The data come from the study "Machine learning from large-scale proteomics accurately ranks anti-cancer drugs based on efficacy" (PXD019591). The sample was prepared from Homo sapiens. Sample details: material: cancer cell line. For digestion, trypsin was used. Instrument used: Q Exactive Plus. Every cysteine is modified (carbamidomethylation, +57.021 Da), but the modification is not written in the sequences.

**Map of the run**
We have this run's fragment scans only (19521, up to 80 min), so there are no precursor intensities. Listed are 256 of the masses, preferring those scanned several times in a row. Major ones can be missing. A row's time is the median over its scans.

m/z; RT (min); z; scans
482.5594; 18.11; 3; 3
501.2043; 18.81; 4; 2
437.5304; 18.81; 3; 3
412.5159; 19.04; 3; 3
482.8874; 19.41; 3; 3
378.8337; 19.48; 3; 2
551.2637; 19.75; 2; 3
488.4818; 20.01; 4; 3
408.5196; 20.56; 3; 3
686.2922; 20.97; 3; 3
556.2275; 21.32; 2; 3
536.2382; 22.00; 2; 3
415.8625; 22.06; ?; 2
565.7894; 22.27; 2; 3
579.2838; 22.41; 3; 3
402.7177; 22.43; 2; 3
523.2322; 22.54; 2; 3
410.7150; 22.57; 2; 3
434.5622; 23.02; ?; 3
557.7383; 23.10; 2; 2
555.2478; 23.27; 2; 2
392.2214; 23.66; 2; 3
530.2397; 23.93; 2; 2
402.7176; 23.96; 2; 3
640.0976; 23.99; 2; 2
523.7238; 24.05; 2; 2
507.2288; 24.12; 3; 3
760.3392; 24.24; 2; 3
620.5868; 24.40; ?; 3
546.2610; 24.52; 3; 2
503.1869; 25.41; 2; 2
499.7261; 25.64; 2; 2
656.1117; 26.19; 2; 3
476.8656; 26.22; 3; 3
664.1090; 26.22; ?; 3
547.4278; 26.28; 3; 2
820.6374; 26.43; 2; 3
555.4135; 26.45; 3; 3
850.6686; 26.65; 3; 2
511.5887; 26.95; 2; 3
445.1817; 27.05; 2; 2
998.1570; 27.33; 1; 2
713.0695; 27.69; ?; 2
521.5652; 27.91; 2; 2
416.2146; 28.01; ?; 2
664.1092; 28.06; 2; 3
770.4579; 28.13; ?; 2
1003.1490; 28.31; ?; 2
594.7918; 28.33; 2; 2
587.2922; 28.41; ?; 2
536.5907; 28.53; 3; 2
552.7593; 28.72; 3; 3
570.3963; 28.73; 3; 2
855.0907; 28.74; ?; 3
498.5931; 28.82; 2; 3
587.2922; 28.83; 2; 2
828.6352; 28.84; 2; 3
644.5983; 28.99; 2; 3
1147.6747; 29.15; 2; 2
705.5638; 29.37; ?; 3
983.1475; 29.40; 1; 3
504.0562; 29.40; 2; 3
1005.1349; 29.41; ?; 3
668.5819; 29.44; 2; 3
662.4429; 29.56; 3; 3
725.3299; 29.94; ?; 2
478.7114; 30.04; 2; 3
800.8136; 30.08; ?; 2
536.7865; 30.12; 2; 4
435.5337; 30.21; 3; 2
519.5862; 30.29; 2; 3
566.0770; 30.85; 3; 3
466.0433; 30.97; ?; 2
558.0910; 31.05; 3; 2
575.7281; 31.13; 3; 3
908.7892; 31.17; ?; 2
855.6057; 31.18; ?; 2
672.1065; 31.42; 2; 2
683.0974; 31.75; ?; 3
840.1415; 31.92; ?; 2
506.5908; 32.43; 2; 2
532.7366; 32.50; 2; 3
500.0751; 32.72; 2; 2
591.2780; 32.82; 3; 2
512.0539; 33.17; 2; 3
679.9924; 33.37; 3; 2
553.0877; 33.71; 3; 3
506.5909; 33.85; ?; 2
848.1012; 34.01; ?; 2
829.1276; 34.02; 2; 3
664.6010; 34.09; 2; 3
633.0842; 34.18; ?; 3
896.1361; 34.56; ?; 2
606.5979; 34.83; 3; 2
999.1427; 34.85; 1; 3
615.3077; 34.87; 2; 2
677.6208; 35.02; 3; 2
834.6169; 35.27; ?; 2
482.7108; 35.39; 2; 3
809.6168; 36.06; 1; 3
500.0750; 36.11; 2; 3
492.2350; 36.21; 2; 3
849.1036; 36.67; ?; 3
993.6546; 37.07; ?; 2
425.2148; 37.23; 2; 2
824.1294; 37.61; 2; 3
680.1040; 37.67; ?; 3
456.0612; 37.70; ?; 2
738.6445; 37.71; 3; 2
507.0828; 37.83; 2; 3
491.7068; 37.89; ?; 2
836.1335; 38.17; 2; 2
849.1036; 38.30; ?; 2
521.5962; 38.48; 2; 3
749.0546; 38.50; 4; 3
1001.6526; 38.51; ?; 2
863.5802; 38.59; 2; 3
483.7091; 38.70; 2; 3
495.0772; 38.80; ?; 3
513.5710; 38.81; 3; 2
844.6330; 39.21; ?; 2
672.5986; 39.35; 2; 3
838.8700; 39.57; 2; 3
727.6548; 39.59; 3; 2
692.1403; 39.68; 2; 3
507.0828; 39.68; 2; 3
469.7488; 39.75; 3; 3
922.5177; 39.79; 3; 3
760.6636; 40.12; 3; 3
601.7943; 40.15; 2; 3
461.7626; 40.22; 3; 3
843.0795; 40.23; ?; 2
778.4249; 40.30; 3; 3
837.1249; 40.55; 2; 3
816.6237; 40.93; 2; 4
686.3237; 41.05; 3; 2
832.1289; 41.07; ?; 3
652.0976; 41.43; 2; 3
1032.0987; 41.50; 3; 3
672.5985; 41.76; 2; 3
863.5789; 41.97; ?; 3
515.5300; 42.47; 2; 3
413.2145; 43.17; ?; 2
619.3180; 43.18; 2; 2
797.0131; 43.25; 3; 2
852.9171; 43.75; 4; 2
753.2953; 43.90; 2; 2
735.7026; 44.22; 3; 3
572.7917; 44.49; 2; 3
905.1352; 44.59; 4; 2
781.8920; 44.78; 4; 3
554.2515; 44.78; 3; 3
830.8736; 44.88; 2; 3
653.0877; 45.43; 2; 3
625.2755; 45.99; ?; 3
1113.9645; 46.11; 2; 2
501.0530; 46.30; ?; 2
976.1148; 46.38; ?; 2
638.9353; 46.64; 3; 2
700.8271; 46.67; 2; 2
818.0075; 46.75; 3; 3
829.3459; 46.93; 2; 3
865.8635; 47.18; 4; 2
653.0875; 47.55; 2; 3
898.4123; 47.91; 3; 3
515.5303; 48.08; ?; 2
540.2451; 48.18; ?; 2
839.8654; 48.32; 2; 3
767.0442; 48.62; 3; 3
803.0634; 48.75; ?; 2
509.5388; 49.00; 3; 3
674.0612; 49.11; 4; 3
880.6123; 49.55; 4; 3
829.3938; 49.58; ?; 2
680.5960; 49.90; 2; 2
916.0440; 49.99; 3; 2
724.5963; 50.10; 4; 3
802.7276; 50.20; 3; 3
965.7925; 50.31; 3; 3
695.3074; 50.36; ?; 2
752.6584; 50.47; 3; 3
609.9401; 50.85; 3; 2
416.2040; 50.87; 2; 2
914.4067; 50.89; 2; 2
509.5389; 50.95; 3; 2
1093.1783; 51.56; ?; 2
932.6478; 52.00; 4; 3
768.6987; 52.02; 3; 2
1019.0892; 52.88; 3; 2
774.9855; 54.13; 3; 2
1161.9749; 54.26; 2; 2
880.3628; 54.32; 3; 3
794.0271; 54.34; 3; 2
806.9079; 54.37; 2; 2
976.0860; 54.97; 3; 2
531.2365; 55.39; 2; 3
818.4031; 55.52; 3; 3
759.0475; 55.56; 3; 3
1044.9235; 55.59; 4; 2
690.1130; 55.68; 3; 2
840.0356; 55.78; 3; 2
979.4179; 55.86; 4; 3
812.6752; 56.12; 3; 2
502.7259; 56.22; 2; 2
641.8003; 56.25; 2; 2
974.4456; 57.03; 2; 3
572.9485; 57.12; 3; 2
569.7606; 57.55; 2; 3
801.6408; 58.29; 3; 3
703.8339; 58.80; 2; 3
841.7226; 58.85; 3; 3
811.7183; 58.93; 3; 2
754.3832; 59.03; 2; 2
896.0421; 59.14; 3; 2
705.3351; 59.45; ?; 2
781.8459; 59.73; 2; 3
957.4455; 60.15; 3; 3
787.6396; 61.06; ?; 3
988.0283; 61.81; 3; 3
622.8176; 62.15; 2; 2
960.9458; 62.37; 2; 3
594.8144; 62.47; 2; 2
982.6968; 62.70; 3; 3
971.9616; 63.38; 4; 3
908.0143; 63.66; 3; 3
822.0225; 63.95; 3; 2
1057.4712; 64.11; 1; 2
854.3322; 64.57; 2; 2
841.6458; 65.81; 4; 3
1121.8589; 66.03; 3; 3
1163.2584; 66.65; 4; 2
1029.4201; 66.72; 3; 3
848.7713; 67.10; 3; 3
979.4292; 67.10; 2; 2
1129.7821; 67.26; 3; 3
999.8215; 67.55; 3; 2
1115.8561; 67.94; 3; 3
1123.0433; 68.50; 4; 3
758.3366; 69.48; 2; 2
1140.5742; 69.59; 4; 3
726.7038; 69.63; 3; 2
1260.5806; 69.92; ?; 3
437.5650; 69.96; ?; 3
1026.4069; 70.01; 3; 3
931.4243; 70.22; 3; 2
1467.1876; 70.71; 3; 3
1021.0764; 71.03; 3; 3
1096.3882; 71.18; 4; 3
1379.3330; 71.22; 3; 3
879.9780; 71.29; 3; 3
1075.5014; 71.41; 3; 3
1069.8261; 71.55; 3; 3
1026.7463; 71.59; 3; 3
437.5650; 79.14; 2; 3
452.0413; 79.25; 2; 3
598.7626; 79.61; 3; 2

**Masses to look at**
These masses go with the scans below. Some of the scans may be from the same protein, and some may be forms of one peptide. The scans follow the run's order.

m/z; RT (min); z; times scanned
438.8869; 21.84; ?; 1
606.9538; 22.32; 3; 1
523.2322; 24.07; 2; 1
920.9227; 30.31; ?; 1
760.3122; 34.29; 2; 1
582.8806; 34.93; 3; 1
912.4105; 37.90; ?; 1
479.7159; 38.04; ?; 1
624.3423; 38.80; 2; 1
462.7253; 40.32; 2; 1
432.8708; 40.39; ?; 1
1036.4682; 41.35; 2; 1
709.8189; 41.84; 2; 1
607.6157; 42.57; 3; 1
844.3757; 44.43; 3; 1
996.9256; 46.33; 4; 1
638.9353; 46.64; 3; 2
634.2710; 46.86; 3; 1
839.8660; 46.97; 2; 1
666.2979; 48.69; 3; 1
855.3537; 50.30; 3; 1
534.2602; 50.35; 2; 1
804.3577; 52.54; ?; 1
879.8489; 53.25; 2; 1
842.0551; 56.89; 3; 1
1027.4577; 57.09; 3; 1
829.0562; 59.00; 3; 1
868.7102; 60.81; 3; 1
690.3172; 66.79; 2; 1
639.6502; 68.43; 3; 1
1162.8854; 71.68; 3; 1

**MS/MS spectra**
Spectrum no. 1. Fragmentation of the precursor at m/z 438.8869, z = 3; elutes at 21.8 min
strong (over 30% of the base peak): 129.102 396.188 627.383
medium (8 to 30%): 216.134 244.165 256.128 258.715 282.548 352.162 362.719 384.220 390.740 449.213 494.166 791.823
Rank 1: TS[Phospho]PGAPPPASKPK, 0.80 / T[Phospho]SPGAPPPASKPK, 0.10
Same sequence; the site is what is uncertain.
Source protein: Iroquois-class homeodomain protein IRX-2 (IRX2, Q9BZI1)
Assigned peaks for the first candidate:
129.10  y1-H2O
216.13  internal SK
244.17  y2
256.13  internal PAS
362.72  y7++
396.19  b5-H3PO4
494.17  b5
627.38  y6

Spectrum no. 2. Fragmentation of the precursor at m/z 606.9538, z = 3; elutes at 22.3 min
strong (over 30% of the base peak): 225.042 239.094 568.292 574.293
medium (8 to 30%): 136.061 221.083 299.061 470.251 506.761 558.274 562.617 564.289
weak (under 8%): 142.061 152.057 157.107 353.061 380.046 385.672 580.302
Rank 1: unidentified

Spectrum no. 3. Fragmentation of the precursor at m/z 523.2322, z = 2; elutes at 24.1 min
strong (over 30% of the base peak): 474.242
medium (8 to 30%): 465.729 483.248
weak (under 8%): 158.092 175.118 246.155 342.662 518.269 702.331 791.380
Rank 1: RGFS[Phospho]ANSAR, 0.98
Source protein: Keratin, type II cytoskeletal 6A (KRT6A, P02538) (or a close relative), a common contaminant
Assigned peaks:
158.09  y1-NH3
175.12  y1
246.16  y2
474.24  prec-H3PO4++
518.27  y5
702.33  b7-H3PO4
791.38  y8-H3PO4

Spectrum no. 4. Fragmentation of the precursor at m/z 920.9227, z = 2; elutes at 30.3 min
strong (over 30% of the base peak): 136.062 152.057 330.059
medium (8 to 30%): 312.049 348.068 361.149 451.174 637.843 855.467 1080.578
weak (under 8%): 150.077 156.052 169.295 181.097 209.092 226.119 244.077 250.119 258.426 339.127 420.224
Rank 1: QPCT[Phospho]PPPQPQQQQVK, 0.90
Source protein: Cornifin-A (SPRR1A, P35321)
Assigned peaks:
209.09  b2-NH3
226.12  b2
420.22  internal PPPQ
637.84  y11++
855.47  y7
1080.58  y9

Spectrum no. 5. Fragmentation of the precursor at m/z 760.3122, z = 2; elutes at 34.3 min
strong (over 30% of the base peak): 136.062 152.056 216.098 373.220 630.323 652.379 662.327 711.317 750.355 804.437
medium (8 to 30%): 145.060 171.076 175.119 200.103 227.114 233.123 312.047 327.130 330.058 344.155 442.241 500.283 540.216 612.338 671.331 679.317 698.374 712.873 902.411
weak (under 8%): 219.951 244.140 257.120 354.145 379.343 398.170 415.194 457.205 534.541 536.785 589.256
Rank 1: SGAQAS[Phospho]STPLS[Phospho]PTR, 0.80 / SGAQASST[Phospho]PLS[Phospho]PTR, 0.15 / SGAQASS[Phospho]TPLS[Phospho]PTR, 0.05
Same sequence; the site is what is uncertain.
Source protein: Prelamin-A/C (LMNA, P02545)
Assigned peaks for the first candidate:
145.06  b2
175.12  y1
200.10  internal AQ
216.10  b3
327.13  b4-NH3
344.16  b4
373.22  y3
398.17  b5-NH3
415.19  b5
442.24  y4-H3PO4
540.22  y4
652.38  y6-H3PO4
711.32  prec-H3PO4++
750.36  y6

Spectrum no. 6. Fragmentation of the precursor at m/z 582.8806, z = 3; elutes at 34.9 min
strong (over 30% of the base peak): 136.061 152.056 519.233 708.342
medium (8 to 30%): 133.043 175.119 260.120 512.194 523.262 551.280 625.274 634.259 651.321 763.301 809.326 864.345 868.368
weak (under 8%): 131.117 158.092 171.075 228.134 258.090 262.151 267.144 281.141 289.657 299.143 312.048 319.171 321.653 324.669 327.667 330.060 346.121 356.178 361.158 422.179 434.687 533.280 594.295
Rank 1: GSHT[Phospho]M[Oxidation]LCTEDPCSR, 0.50 / GS[Phospho]HTM[Oxidation]LCTEDPCSR, 0.45
Same sequence; the site is what is uncertain.
Source protein: Desmoglein-3 (DSG3, P32926)
Assigned peaks for the first candidate:
133.04  immonium C(cam)
158.09  y1-NH3
175.12  y1
258.09  internal PC
260.12  y4++
262.15  y2
346.12  internal TED
422.18  y3
512.19  b5-H3PO4
519.23  y4
625.27  b6-H3PO4
634.26  y5
763.30  y6
864.35  y7

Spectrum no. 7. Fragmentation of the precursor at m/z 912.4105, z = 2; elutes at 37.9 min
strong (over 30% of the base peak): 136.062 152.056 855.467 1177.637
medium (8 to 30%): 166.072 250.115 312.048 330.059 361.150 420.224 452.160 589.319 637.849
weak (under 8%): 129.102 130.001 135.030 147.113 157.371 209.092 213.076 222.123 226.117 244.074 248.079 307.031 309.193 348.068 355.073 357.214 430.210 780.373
Compared with scan 4, this peptide measures about 17.02 Da lighter. Shared peaks include that scan's y7 and y11++. Shifted by that mass: that scan's b2 to 209.09.
Rank 1: [Gln->pyro-Glu]-QPCT[Phospho]PPPQPQQQQVK, 0.90
Source protein: Cornifin-A (SPRR1A, P35321)
Assigned peaks:
129.10  y1-H2O
147.11  y1
209.09  b2
357.21  y3-NH3
420.22  internal PPPQ
452.16  b4-H3PO4
589.32  y10++
637.85  y11++
855.47  y7
1177.64  y10

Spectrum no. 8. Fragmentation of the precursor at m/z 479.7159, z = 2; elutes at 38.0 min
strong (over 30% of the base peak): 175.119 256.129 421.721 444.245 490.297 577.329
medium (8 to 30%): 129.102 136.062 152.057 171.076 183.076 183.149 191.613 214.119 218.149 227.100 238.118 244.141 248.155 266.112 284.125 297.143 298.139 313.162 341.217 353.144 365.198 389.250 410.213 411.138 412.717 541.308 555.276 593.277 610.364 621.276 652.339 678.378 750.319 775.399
Rank 1: [Acetyl]-AS[Phospho]TSTTIR, 0.99
Source protein: Keratin, type II cytoskeletal 6A (KRT6A, P02538) (or a close relative), a common contaminant
Assigned peaks:
175.12  y1
183.08  b2-H3PO4
284.13  b3-H3PO4
389.25  y3
490.30  y4
577.33  y5
678.38  y6

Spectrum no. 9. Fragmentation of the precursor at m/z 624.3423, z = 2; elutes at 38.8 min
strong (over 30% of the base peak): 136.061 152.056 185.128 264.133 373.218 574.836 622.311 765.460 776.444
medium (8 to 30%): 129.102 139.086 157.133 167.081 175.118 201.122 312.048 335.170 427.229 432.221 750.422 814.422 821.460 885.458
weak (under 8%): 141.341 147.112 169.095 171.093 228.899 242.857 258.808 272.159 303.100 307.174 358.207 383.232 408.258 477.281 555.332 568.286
Rank 1: no confident match

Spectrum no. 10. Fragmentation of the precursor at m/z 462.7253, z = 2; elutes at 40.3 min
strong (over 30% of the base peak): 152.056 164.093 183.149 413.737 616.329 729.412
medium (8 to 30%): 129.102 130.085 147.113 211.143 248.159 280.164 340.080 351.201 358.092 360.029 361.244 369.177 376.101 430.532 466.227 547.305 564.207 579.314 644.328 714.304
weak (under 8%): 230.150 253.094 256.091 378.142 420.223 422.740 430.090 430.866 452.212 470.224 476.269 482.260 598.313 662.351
Rank 1: PLS[Phospho]ADLTK, 0.99
Source protein: Uncharacterized protein KIAA1671 (KIAA1671, Q9BY89)
Assigned peaks:
129.10  y1-H2O
130.09  y1-NH3
147.11  y1
183.15  a2
211.14  b2
230.15  y2-H2O
248.16  y2
280.16  b3-H3PO4
351.20  b4-H3PO4
361.24  y3
378.14  b3
413.74  prec-H3PO4++
466.23  b5-H3PO4
476.27  y4
547.31  y5
564.21  b5
579.31  b6-H3PO4
616.33  y6-H3PO4
714.30  y6
729.41  y7-H3PO4

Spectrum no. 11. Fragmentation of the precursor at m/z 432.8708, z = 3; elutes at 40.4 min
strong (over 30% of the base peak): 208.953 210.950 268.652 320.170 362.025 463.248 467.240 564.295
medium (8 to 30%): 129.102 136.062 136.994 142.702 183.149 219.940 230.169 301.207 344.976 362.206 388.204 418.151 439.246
Rank 1: S[Phospho]LHFPATTQSK, 0.99
Source protein: Exophilin-5 (EXPH5, Q8NEV8)
Assigned peaks:
129.10  y1-H2O
320.17  b3-H3PO4
362.21  y3
418.15  b3
463.25  y4
467.24  b4-H3PO4
564.30  y5

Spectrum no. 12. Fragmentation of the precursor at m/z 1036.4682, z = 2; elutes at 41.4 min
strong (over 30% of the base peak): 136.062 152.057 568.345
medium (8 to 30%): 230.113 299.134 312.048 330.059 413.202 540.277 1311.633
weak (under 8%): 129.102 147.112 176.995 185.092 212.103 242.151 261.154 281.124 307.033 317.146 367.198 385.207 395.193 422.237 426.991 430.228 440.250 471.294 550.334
Rank 1: QTSIQSPSSYGNSS[Phospho]PPLNK, 0.55 / QTSIQS[Phospho]PSSYGNSSPPLNK, 0.15 / QTSIQSPSSYGNS[Phospho]SPPLNK, 0.10 / QTSIQSPSS[Phospho]YGNSSPPLNK, 0.05
Same sequence; the site is what is uncertain.
Source protein: Tumor protein 63 (TP63, Q9H3D4)
Assigned peaks for the first candidate:
129.10  y1-H2O
147.11  y1
212.10  b2-H2O
230.11  b2
261.15  y2
299.13  b3-H2O
317.15  b3
413.20  b4-NH3
422.24  internal PPLN
430.23  b4
471.29  y4
540.28  b5-H2O
568.35  y5

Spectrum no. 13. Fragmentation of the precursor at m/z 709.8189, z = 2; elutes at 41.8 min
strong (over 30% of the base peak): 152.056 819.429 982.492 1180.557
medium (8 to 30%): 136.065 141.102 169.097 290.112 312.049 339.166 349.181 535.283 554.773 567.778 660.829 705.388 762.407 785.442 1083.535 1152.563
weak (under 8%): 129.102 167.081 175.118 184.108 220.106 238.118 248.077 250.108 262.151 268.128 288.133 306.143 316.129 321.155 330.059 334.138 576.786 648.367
Rank 1: APS[Phospho]TYGGGLSVSSR, 0.98
Source protein: Keratin, type I cytoskeletal 16 (KRT16, P08779) (or a close relative), a common contaminant
Assigned peaks:
141.10  a2
169.10  b2
175.12  y1
238.12  b3-H3PO4
262.15  y2
339.17  b4-H3PO4
349.18  y3
535.28  y5
576.79  y12-H3PO4++
648.37  y6
660.83  prec-H3PO4++
705.39  y7
762.41  y8
819.43  y9
982.49  y10
1083.54  y11
1152.56  y12-H3PO4

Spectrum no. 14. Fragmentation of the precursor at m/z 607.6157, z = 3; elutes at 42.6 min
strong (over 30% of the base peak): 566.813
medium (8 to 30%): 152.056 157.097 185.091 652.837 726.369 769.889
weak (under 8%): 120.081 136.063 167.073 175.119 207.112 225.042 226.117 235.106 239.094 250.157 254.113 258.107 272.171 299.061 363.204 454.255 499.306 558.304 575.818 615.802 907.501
Rank 1: SPSFGDPQLS[Phospho]PEARPR, 0.99
Source protein: Isoform 2 of Supervillin (SVIL, O95425-2)
Assigned peaks:
120.08  immonium F
157.10  a2
175.12  y1
185.09  b2
207.11  internal SF-CO
226.12  internal PQ
235.11  internal SF
250.16  y4++
254.11  b3-H2O
272.17  y2
363.20  y6++
454.26  y8-H3PO4++
499.31  y4
566.81  y10-H3PO4++
615.80  y10++
652.84  y12-H3PO4++
726.37  y13-H3PO4++
769.89  y14-H3PO4++
907.50  y8-H3PO4

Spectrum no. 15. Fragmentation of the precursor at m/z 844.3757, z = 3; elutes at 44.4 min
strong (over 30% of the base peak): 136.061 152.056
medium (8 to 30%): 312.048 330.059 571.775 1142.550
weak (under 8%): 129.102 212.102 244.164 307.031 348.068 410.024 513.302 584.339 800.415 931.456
Rank 1: VSKS[Phospho]PS[Phospho]PASTSTVPNMTDAPTAPK, 0.25 / VSKS[Phospho]PSPASTS[Phospho]TVPNMTDAPTAPK, 0.05 / VSKS[Phospho]PSPAS[Phospho]TSTVPNMTDAPTAPK, 0.05 / VSKSPS[Phospho]PASTS[Phospho]TVPNMTDAPTAPK, 0.05
Same sequence; the site is what is uncertain.
Source protein: Little elongation complex subunit 2 (ICE2, Q659A1), if the peptide is right
Assigned peaks for the first candidate:
129.10  y1-H2O
244.16  y2
513.30  y5
571.78  y11++
584.34  y6
800.42  y8
931.46  y9
1142.55  y11

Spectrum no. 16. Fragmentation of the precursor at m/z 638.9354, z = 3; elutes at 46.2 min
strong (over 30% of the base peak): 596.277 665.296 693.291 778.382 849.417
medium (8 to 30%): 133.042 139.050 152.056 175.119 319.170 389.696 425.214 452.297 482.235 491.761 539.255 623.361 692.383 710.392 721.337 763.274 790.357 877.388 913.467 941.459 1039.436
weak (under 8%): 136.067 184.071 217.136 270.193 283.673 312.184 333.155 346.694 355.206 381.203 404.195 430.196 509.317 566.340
Rank 1: RIS[Phospho]IGGGSCAIS[Phospho]GGYGSR, 0.99
Source protein: Keratin, type II cytoskeletal 6A (KRT6A, P02538) (or a close relative), a common contaminant
Assigned peaks:
133.04  immonium C(cam)
175.12  y1
270.19  b2
283.67  b6-H3PO4++
312.18  b7-H3PO4++
319.17  y3
333.16  y7-H3PO4++
389.70  y8-H3PO4++
425.21  y9-H3PO4++
452.30  b4-H3PO4
482.24  y4
509.32  b5-H3PO4
539.26  y5
566.34  b6-H3PO4
596.28  y6
623.36  b7-H3PO4
665.30  y7-H3PO4
710.39  b8-H3PO4
721.34  b7
763.27  y7
778.38  y8-H3PO4
790.36  b8-H2O
849.42  y9-H3PO4
941.46  b10-H3PO4
1039.44  b10

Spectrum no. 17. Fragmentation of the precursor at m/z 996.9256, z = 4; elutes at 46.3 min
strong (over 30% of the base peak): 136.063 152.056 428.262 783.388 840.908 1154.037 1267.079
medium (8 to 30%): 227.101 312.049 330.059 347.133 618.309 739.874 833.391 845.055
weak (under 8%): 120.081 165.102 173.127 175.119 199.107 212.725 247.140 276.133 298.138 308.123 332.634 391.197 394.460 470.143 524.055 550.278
Rank 1: GGSYVFQSDEGPEPEAEES[Phospho]DLDSGSVHSASGRPDGPVR with an M+1 precursor, 0.55
Source protein: Chromodomain-helicase-DNA-binding protein 3 (CHD3, Q12873), if the peptide is right
Assigned peaks:
120.08  immonium F
175.12  y1
199.11  internal PE-CO
227.10  internal PE
276.13  internal FQ
298.14  internal PEA
308.12  internal GSY
347.13  b4-H2O
428.26  y4
618.31  y12++
739.87  y15++
783.39  y16++
840.91  y17++
1154.04  y23-H3PO4++
1267.08  y25-H3PO4++

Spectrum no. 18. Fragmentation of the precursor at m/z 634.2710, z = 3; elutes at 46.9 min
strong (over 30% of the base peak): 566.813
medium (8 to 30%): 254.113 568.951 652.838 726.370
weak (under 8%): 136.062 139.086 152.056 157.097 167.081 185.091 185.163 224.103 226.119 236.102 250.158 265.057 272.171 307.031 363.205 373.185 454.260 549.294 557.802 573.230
Relative to scan 14, the neutral mass is about 79.97 Da heavier. Recurring here: scan 14's y2, y4++ and y6++. Shifted by that mass: scan 14's b2 to 265.06.
Rank 1: S[Phospho]PSFGDPQLS[Phospho]PEARPR, 0.80 / SPS[Phospho]FGDPQLS[Phospho]PEARPR, 0.20
Same sequence; the site is what is uncertain.
Source protein: Isoform 2 of Supervillin (SVIL, O95425-2)
Assigned peaks for the first candidate:
157.10  internal PS-CO
167.08  b2-H3PO4
185.09  internal PS
226.12  internal PQ
250.16  y4++
254.11  b3-H3PO4
265.06  b2
272.17  y2
363.21  y6++
454.26  y8-H3PO4++
566.81  y10-H3PO4++
573.23  b6-H3PO4
652.84  y12-H3PO4++
726.37  y13-H3PO4++

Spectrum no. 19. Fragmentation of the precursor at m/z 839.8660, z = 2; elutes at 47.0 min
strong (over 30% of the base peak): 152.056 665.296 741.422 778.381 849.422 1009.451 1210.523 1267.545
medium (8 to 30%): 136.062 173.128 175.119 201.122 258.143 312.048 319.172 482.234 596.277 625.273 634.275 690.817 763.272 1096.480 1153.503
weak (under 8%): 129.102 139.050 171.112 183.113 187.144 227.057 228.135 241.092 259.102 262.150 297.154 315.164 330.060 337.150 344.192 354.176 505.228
Against scan 16, this peptide measures about 236.07 Da lighter. Shared peaks include that scan's y1, y3, y4, y6 and y7.
Rank 1: ISIGGGSCAIS[Phospho]GGYGSR, 0.99
Source protein: Keratin, type II cytoskeletal 6A (KRT6A, P02538) (or a close relative), a common contaminant
Assigned peaks:
171.11  internal IG
173.13  a2
175.12  y1
183.11  b2-H2O
201.12  b2
228.14  internal IGG
258.14  internal SIG
259.10  internal GGGS
262.15  y2
315.16  internal SIGG
319.17  y3
482.23  y4
505.23  y10-H3PO4++
596.28  y6
634.28  y14-H3PO4++
665.30  y7-H3PO4
690.82  y15-H3PO4++
763.27  y7
778.38  y8-H3PO4
849.42  y9-H3PO4
1009.45  y10-H3PO4
1096.48  y11-H3PO4
1153.50  y12-H3PO4
1210.52  y13-H3PO4
1267.55  y14-H3PO4

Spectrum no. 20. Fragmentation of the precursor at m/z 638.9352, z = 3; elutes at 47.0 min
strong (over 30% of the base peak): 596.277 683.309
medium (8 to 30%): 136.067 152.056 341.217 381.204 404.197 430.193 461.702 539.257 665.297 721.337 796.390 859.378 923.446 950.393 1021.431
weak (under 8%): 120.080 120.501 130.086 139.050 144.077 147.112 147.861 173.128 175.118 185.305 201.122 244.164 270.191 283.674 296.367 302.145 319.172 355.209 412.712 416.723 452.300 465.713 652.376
The same precursor as scan 16. A modification may sit on another residue here, which would move the fragments between the two sites. Shared peaks include that scan's b2, b7, y1, y3, y5 and y6.
Rank 1: RIS[Phospho]IGGGS[Phospho]CAISGGYGSR, 0.99
Source protein: Keratin, type II cytoskeletal 6A (KRT6A, P02538) (or a close relative), a common contaminant
Assigned peaks:
173.13  internal IS-CO
175.12  y1
201.12  internal IS
270.19  b2
283.67  b6-H3PO4++
302.15  y3-NH3
319.17  y3
452.30  b4-H3PO4
539.26  y5
596.28  y6
665.30  y7-H2O
683.31  y7
721.34  b7
796.39  y8
950.39  b9-H3PO4
1021.43  b10-H3PO4

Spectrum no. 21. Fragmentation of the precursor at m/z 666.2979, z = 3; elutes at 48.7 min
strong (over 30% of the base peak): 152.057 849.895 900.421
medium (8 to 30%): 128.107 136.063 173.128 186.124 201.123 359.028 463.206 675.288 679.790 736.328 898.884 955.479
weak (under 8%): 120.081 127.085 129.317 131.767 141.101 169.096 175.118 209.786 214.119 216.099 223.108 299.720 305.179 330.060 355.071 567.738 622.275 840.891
Rank 1: VTGGLLDRLDDS[Phospho]PDQCR, 0.99
Source protein: Ankyrin-3 (ANK3, Q12955)
Assigned peaks:
173.13  a2
175.12  y1
201.12  b2
216.10  internal TGG
463.21  y3
622.28  y10-H3PO4++
675.29  y5
679.79  y11-H3PO4++
736.33  y12-H3PO4++
849.90  y15-H3PO4++
898.88  y15++
900.42  y16-H3PO4++

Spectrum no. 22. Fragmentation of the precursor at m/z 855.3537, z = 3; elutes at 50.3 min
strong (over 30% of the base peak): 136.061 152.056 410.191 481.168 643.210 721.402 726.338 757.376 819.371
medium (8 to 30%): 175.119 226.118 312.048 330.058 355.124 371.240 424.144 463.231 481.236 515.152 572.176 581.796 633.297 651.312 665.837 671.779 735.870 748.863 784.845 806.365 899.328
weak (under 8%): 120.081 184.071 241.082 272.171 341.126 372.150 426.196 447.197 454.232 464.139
Rank 1: none found

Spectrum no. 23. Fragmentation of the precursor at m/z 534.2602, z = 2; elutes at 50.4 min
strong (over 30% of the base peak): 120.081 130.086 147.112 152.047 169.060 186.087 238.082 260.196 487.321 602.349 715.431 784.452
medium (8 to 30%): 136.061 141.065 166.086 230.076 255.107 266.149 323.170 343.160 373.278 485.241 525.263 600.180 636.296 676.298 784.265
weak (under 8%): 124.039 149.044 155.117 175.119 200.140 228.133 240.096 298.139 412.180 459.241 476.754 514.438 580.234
Rank 1: GQS[Phospho]LDNLIK, 0.99
Source protein: Sciellin (SCEL, O95171)
Assigned peaks:
130.09  y1-NH3
147.11  y1
169.06  b2-NH3
186.09  b2
200.14  internal NL-CO
228.13  internal NL
230.08  internal DN
255.11  b3-H3PO4
260.20  y2
343.16  internal LDN
373.28  y3
487.32  y4
602.35  y5
715.43  y6
784.45  y7-H3PO4

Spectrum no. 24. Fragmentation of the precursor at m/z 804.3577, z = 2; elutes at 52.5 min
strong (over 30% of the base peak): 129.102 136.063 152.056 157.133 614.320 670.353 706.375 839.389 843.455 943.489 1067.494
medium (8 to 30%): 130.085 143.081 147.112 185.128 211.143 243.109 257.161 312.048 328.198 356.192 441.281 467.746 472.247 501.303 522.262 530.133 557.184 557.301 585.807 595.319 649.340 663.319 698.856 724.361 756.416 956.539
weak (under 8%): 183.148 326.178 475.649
Rank 1: AIGGGLS[Phospho]S[Phospho]VGGGSSTIK, 0.90
Source protein: Keratin, type II cytoskeletal 6A (KRT6A, P02538) (or a close relative), a common contaminant
Assigned peaks:
129.10  y1-H2O
130.09  y1-NH3
147.11  y1
157.13  a2
185.13  b2
328.20  a5
356.19  b5
706.38  y8

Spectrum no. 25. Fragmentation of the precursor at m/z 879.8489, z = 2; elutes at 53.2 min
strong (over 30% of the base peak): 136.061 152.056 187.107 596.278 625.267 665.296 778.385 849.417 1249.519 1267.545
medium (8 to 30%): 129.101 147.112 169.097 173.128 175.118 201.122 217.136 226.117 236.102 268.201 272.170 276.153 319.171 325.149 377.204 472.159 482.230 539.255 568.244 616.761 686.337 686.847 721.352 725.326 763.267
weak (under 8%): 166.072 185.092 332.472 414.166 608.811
Against scan 19, this peptide measures about 79.97 Da heavier. Recurring here: that scan's y1, y3, y4, y6 and y7.
Rank 1: IS[Phospho]IGGGSCAIS[Phospho]GGYGSR, 0.80 / ISIGGGS[Phospho]CAIS[Phospho]GGYGSR, 0.15
Same sequence; the site is what is uncertain.
Source protein: Keratin, type II cytoskeletal 6A (KRT6A, P02538) (or a close relative), a common contaminant
Assigned peaks for the first candidate:
175.12  y1
319.17  y3
482.23  y4
539.26  y5
596.28  y6
665.30  y7-H3PO4
763.27  y7
778.39  y8-H3PO4
849.42  y9-H3PO4
1267.55  y14-H3PO4

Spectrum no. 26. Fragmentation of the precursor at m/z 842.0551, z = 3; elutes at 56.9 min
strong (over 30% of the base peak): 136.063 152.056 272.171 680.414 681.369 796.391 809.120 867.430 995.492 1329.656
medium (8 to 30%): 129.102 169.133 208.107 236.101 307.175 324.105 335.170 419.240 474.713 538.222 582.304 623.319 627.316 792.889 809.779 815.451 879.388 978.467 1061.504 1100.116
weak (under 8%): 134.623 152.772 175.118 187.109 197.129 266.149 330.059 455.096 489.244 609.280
Rank 1: LDDGHLNNS[Phospho]LSSPVQADVYFPR, 0.40 / LDDGHLNNSLSS[Phospho]PVQADVYFPR, 0.40 / LDDGHLNNSLS[Phospho]SPVQADVYFPR, 0.15
Same sequence; the site is what is uncertain.
Source protein: Galectin-related protein (LGALSL, Q3ZCW2)
Assigned peaks for the first candidate:
169.13  internal PV-CO
175.12  y1
197.13  internal PV
272.17  y2
419.24  y3
474.71  b9-H3PO4++
489.24  y8-H2O++
538.22  b5
582.30  y4
681.37  y5
796.39  y6
867.43  y7
879.39  b8
978.47  y8-NH3
995.49  y8
1061.50  b10-H3PO4

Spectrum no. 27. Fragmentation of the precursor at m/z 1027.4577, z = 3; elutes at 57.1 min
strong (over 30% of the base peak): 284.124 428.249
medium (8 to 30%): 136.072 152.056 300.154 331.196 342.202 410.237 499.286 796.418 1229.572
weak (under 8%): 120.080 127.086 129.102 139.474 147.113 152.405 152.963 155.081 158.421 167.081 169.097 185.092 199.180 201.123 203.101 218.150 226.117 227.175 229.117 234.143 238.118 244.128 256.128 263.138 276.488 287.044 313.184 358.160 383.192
Rank 1: LIDLEDSADVGDQPGEVGYSGS[Phospho]PAEAPPSK, 0.65 / LIDLEDSADVGDQPGEVGYS[Phospho]GSPAEAPPSK, 0.25
Same sequence; the site is what is uncertain.
Source protein: RalBP1-associated Eps domain-containing protein 1 (REPS1, Q96D71)
Assigned peaks for the first candidate:
127.09  internal PG-CO
129.10  y1-H2O
147.11  y1
155.08  internal PG
167.08  internal PS-H2O
169.10  internal PA
185.09  internal PS
199.18  a2
201.12  internal ID-CO
226.12  internal QP
227.18  b2
229.12  internal ID
234.14  y2
284.12  internal PGE
313.18  y3-H2O
331.20  y3
342.20  b3
358.16  internal DLE
383.19  internal PGEV
410.24  y4-H2O
428.25  y4
499.29  y5
796.42  y8
1229.57  y13-H3PO4

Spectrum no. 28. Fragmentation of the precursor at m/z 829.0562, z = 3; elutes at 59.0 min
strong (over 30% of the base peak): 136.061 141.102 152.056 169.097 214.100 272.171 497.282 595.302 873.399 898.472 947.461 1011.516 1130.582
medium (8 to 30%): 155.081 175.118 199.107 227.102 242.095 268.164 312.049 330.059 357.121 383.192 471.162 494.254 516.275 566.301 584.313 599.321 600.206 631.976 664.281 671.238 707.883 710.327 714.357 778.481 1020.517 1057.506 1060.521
Rank 1: APVPEPGLDLSLS[Phospho]PRPDS[Phospho]PQPR, 0.70 / APVPEPGLDLS[Phospho]LSPRPDS[Phospho]PQPR, 0.20
Same sequence; the site is what is uncertain.
Source protein: Protein phosphatase 1 regulatory subunit 35 (PPP1R35, Q8TAP8)
Assigned peaks for the first candidate:
141.10  a2
169.10  b2
175.12  y1
268.16  b3
272.17  y2
383.19  internal PGLD
494.25  b5
497.28  y4
516.28  y9-H3PO4++
566.30  y5-H3PO4
664.28  y5
947.46  y17-H3PO4++
1060.52  y19-H3PO4++

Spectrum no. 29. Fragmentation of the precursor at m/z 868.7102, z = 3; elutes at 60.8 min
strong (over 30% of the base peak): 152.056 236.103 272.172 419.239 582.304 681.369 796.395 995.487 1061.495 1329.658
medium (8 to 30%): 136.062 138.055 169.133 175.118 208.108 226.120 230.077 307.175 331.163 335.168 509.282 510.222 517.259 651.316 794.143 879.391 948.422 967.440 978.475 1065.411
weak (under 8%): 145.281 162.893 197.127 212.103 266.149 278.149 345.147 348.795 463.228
Rank 1: LDDGHLNNS[Phospho]LSS[Phospho]PVQADVYFPR, 0.60 / LDDGHLNNSLS[Phospho]S[Phospho]PVQADVYFPR, 0.25 / LDDGHLNNS[Phospho]LS[Phospho]SPVQADVYFPR, 0.10
Same sequence; the site is what is uncertain.
Source protein: Galectin-related protein (LGALSL, Q3ZCW2)
Assigned peaks for the first candidate:
169.13  internal PV-CO
175.12  y1
197.13  internal PV
272.17  y2
419.24  y3
582.30  y4
651.32  b6
681.37  y5
796.40  y6
879.39  b8
948.42  b9-H3PO4
978.48  y8-NH3
995.49  y8
1061.50  b10-H3PO4

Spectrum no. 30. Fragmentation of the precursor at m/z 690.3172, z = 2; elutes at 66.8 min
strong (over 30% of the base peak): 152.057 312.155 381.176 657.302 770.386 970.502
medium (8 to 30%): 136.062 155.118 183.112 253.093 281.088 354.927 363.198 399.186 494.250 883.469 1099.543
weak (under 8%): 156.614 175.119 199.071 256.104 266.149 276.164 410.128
Rank 1: S[Phospho]LESLIYMSTR, 0.99
Source protein: Sciellin (SCEL, O95171)
Assigned peaks:
175.12  y1
183.11  b2-H3PO4
253.09  a2
276.16  y2
281.09  b2
312.16  b3-H3PO4
363.20  y3
399.19  b4-H3PO4
410.13  b3
657.30  y5
770.39  y6
883.47  y7
970.50  y8
1099.54  y9

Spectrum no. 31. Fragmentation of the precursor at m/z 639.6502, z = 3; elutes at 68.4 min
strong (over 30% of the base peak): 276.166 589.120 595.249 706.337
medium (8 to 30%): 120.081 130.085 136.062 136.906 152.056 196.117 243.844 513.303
Rank 1: KSPLSSILFS[Phospho]ALDSDTR, 0.25 / KSPLSS[Phospho]ILFSALDSDTR, 0.20 / KS[Phospho]PLSSILFSALDSDTR, 0.10
Same sequence; the site is what is uncertain.
Source protein: KAT8 regulatory NSL complex subunit 1 (KANSL1, Q7Z3B3), if the peptide is right
Assigned peaks for the first candidate:
120.08  immonium F
276.17  y2
513.30  b5
706.34  y6

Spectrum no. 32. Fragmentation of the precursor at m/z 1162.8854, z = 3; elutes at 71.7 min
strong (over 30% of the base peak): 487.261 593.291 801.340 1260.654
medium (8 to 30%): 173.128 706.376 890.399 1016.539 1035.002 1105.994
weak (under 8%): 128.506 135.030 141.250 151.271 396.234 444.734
Rank 1: SLGSVS[Phospho]PSSSGFSSPHSGSTISIPFPNVLPDFSK, 0.15 / SLGSVSPSSSGFSS[Phospho]PHSGSTISIPFPNVLPDFSK, 0.15
Same sequence; the site is what is uncertain.
Source protein: Tensin-3 (TNS3, Q68CZ2), if the peptide is right
Assigned peaks for the first candidate:
173.13  a2
593.29  y5
706.38  y6
1016.54  y9
1260.65  y11

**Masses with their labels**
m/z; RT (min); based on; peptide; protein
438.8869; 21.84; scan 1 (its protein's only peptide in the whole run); TS[Phospho]PGAPPPASKPK (site uncertain); IRX2 (rests on one peptide)
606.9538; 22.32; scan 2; unknown; -
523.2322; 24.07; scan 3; RGFS[Phospho]ANSAR; KRT6A (or a close relative), a contaminant
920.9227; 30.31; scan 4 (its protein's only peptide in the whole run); QPCT[Phospho]PPPQPQQQQVK; SPRR1A (rests on one peptide)
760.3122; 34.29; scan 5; SGAQAS[Phospho]STPLS[Phospho]PTR (site uncertain); LMNA
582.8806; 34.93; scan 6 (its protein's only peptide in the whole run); GSHT[Phospho]M[Oxidation]LCTEDPCSR (site uncertain); DSG3 (rests on one peptide)
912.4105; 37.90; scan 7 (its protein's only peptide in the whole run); [Gln->pyro-Glu]-QPCT[Phospho]PPPQPQQQQVK; SPRR1A (rests on one peptide)
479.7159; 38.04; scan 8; [Acetyl]-AS[Phospho]TSTTIR; KRT6A (or a close relative), a contaminant
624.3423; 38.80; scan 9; unknown; -
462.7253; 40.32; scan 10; PLS[Phospho]ADLTK; KIAA1671
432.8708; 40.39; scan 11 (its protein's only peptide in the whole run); S[Phospho]LHFPATTQSK; EXPH5 (rests on one peptide)
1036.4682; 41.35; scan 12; QTSIQSPSSYGNSS[Phospho]PPLNK (site uncertain); TP63
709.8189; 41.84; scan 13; APS[Phospho]TYGGGLSVSSR; KRT16 (or a close relative), a contaminant
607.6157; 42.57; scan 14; SPSFGDPQLS[Phospho]PEARPR; SVIL
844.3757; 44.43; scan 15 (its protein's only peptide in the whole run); VSKS[Phospho]PS[Phospho]PASTSTVPNMTDAPTAPK (only a guess); ICE2, if the peptide is right (rests on one peptide)
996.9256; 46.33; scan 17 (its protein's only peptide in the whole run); GGSYVFQSDEGPEPEAEES[Phospho]DLDSGSVHSASGRPDGPVR with an M+1 precursor (uncertain); CHD3, if the peptide is right (rests on one peptide)
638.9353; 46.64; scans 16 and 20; RIS[Phospho]IGGGSCAIS[Phospho]GGYGSR; KRT6A (or a close relative), a contaminant
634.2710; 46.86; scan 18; S[Phospho]PSFGDPQLS[Phospho]PEARPR (site uncertain); SVIL
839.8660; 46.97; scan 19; ISIGGGSCAIS[Phospho]GGYGSR; KRT6A (or a close relative), a contaminant
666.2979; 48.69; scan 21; VTGGLLDRLDDS[Phospho]PDQCR; ANK3
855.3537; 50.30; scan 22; unknown; -
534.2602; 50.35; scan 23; GQS[Phospho]LDNLIK; SCEL
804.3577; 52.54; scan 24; AIGGGLS[Phospho]S[Phospho]VGGGSSTIK; KRT6A (or a close relative), a contaminant
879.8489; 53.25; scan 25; IS[Phospho]IGGGSCAIS[Phospho]GGYGSR (site uncertain); KRT6A (or a close relative), a contaminant
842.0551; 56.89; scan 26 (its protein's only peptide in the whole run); LDDGHLNNS[Phospho]LSSPVQADVYFPR (site uncertain); LGALSL (rests on one peptide)
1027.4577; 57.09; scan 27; LIDLEDSADVGDQPGEVGYSGS[Phospho]PAEAPPSK (site uncertain); REPS1
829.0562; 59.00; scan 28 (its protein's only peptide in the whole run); APVPEPGLDLSLS[Phospho]PRPDS[Phospho]PQPR (site uncertain); PPP1R35 (rests on one peptide)
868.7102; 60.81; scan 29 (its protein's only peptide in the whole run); LDDGHLNNS[Phospho]LSS[Phospho]PVQADVYFPR (site uncertain); LGALSL (rests on one peptide)
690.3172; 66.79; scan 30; S[Phospho]LESLIYMSTR; SCEL
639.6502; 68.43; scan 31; KSPLSSILFS[Phospho]ALDSDTR (only a guess); KANSL1, if the peptide is right
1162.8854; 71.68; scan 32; SLGSVS[Phospho]PSSSGFSSPHSGSTISIPFPNVLPDFSK (only a guess); TNS3, if the peptide is right

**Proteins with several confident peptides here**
- Scans 3, 8, 16, 19, 20, 24 and 25: 5 peptides of Keratin, type II cytoskeletal 6A (KRT6A, P02538), a common contaminant. These scans cover residues 2-9, 16-24, 69-86 and 534-550 of its 564 residues. Each could also come from a close relative.
- Scans 23 and 30: 2 peptides of Sciellin (SCEL, O95171). These scans cover residues 289-299 and 387-395 of its 688 residues.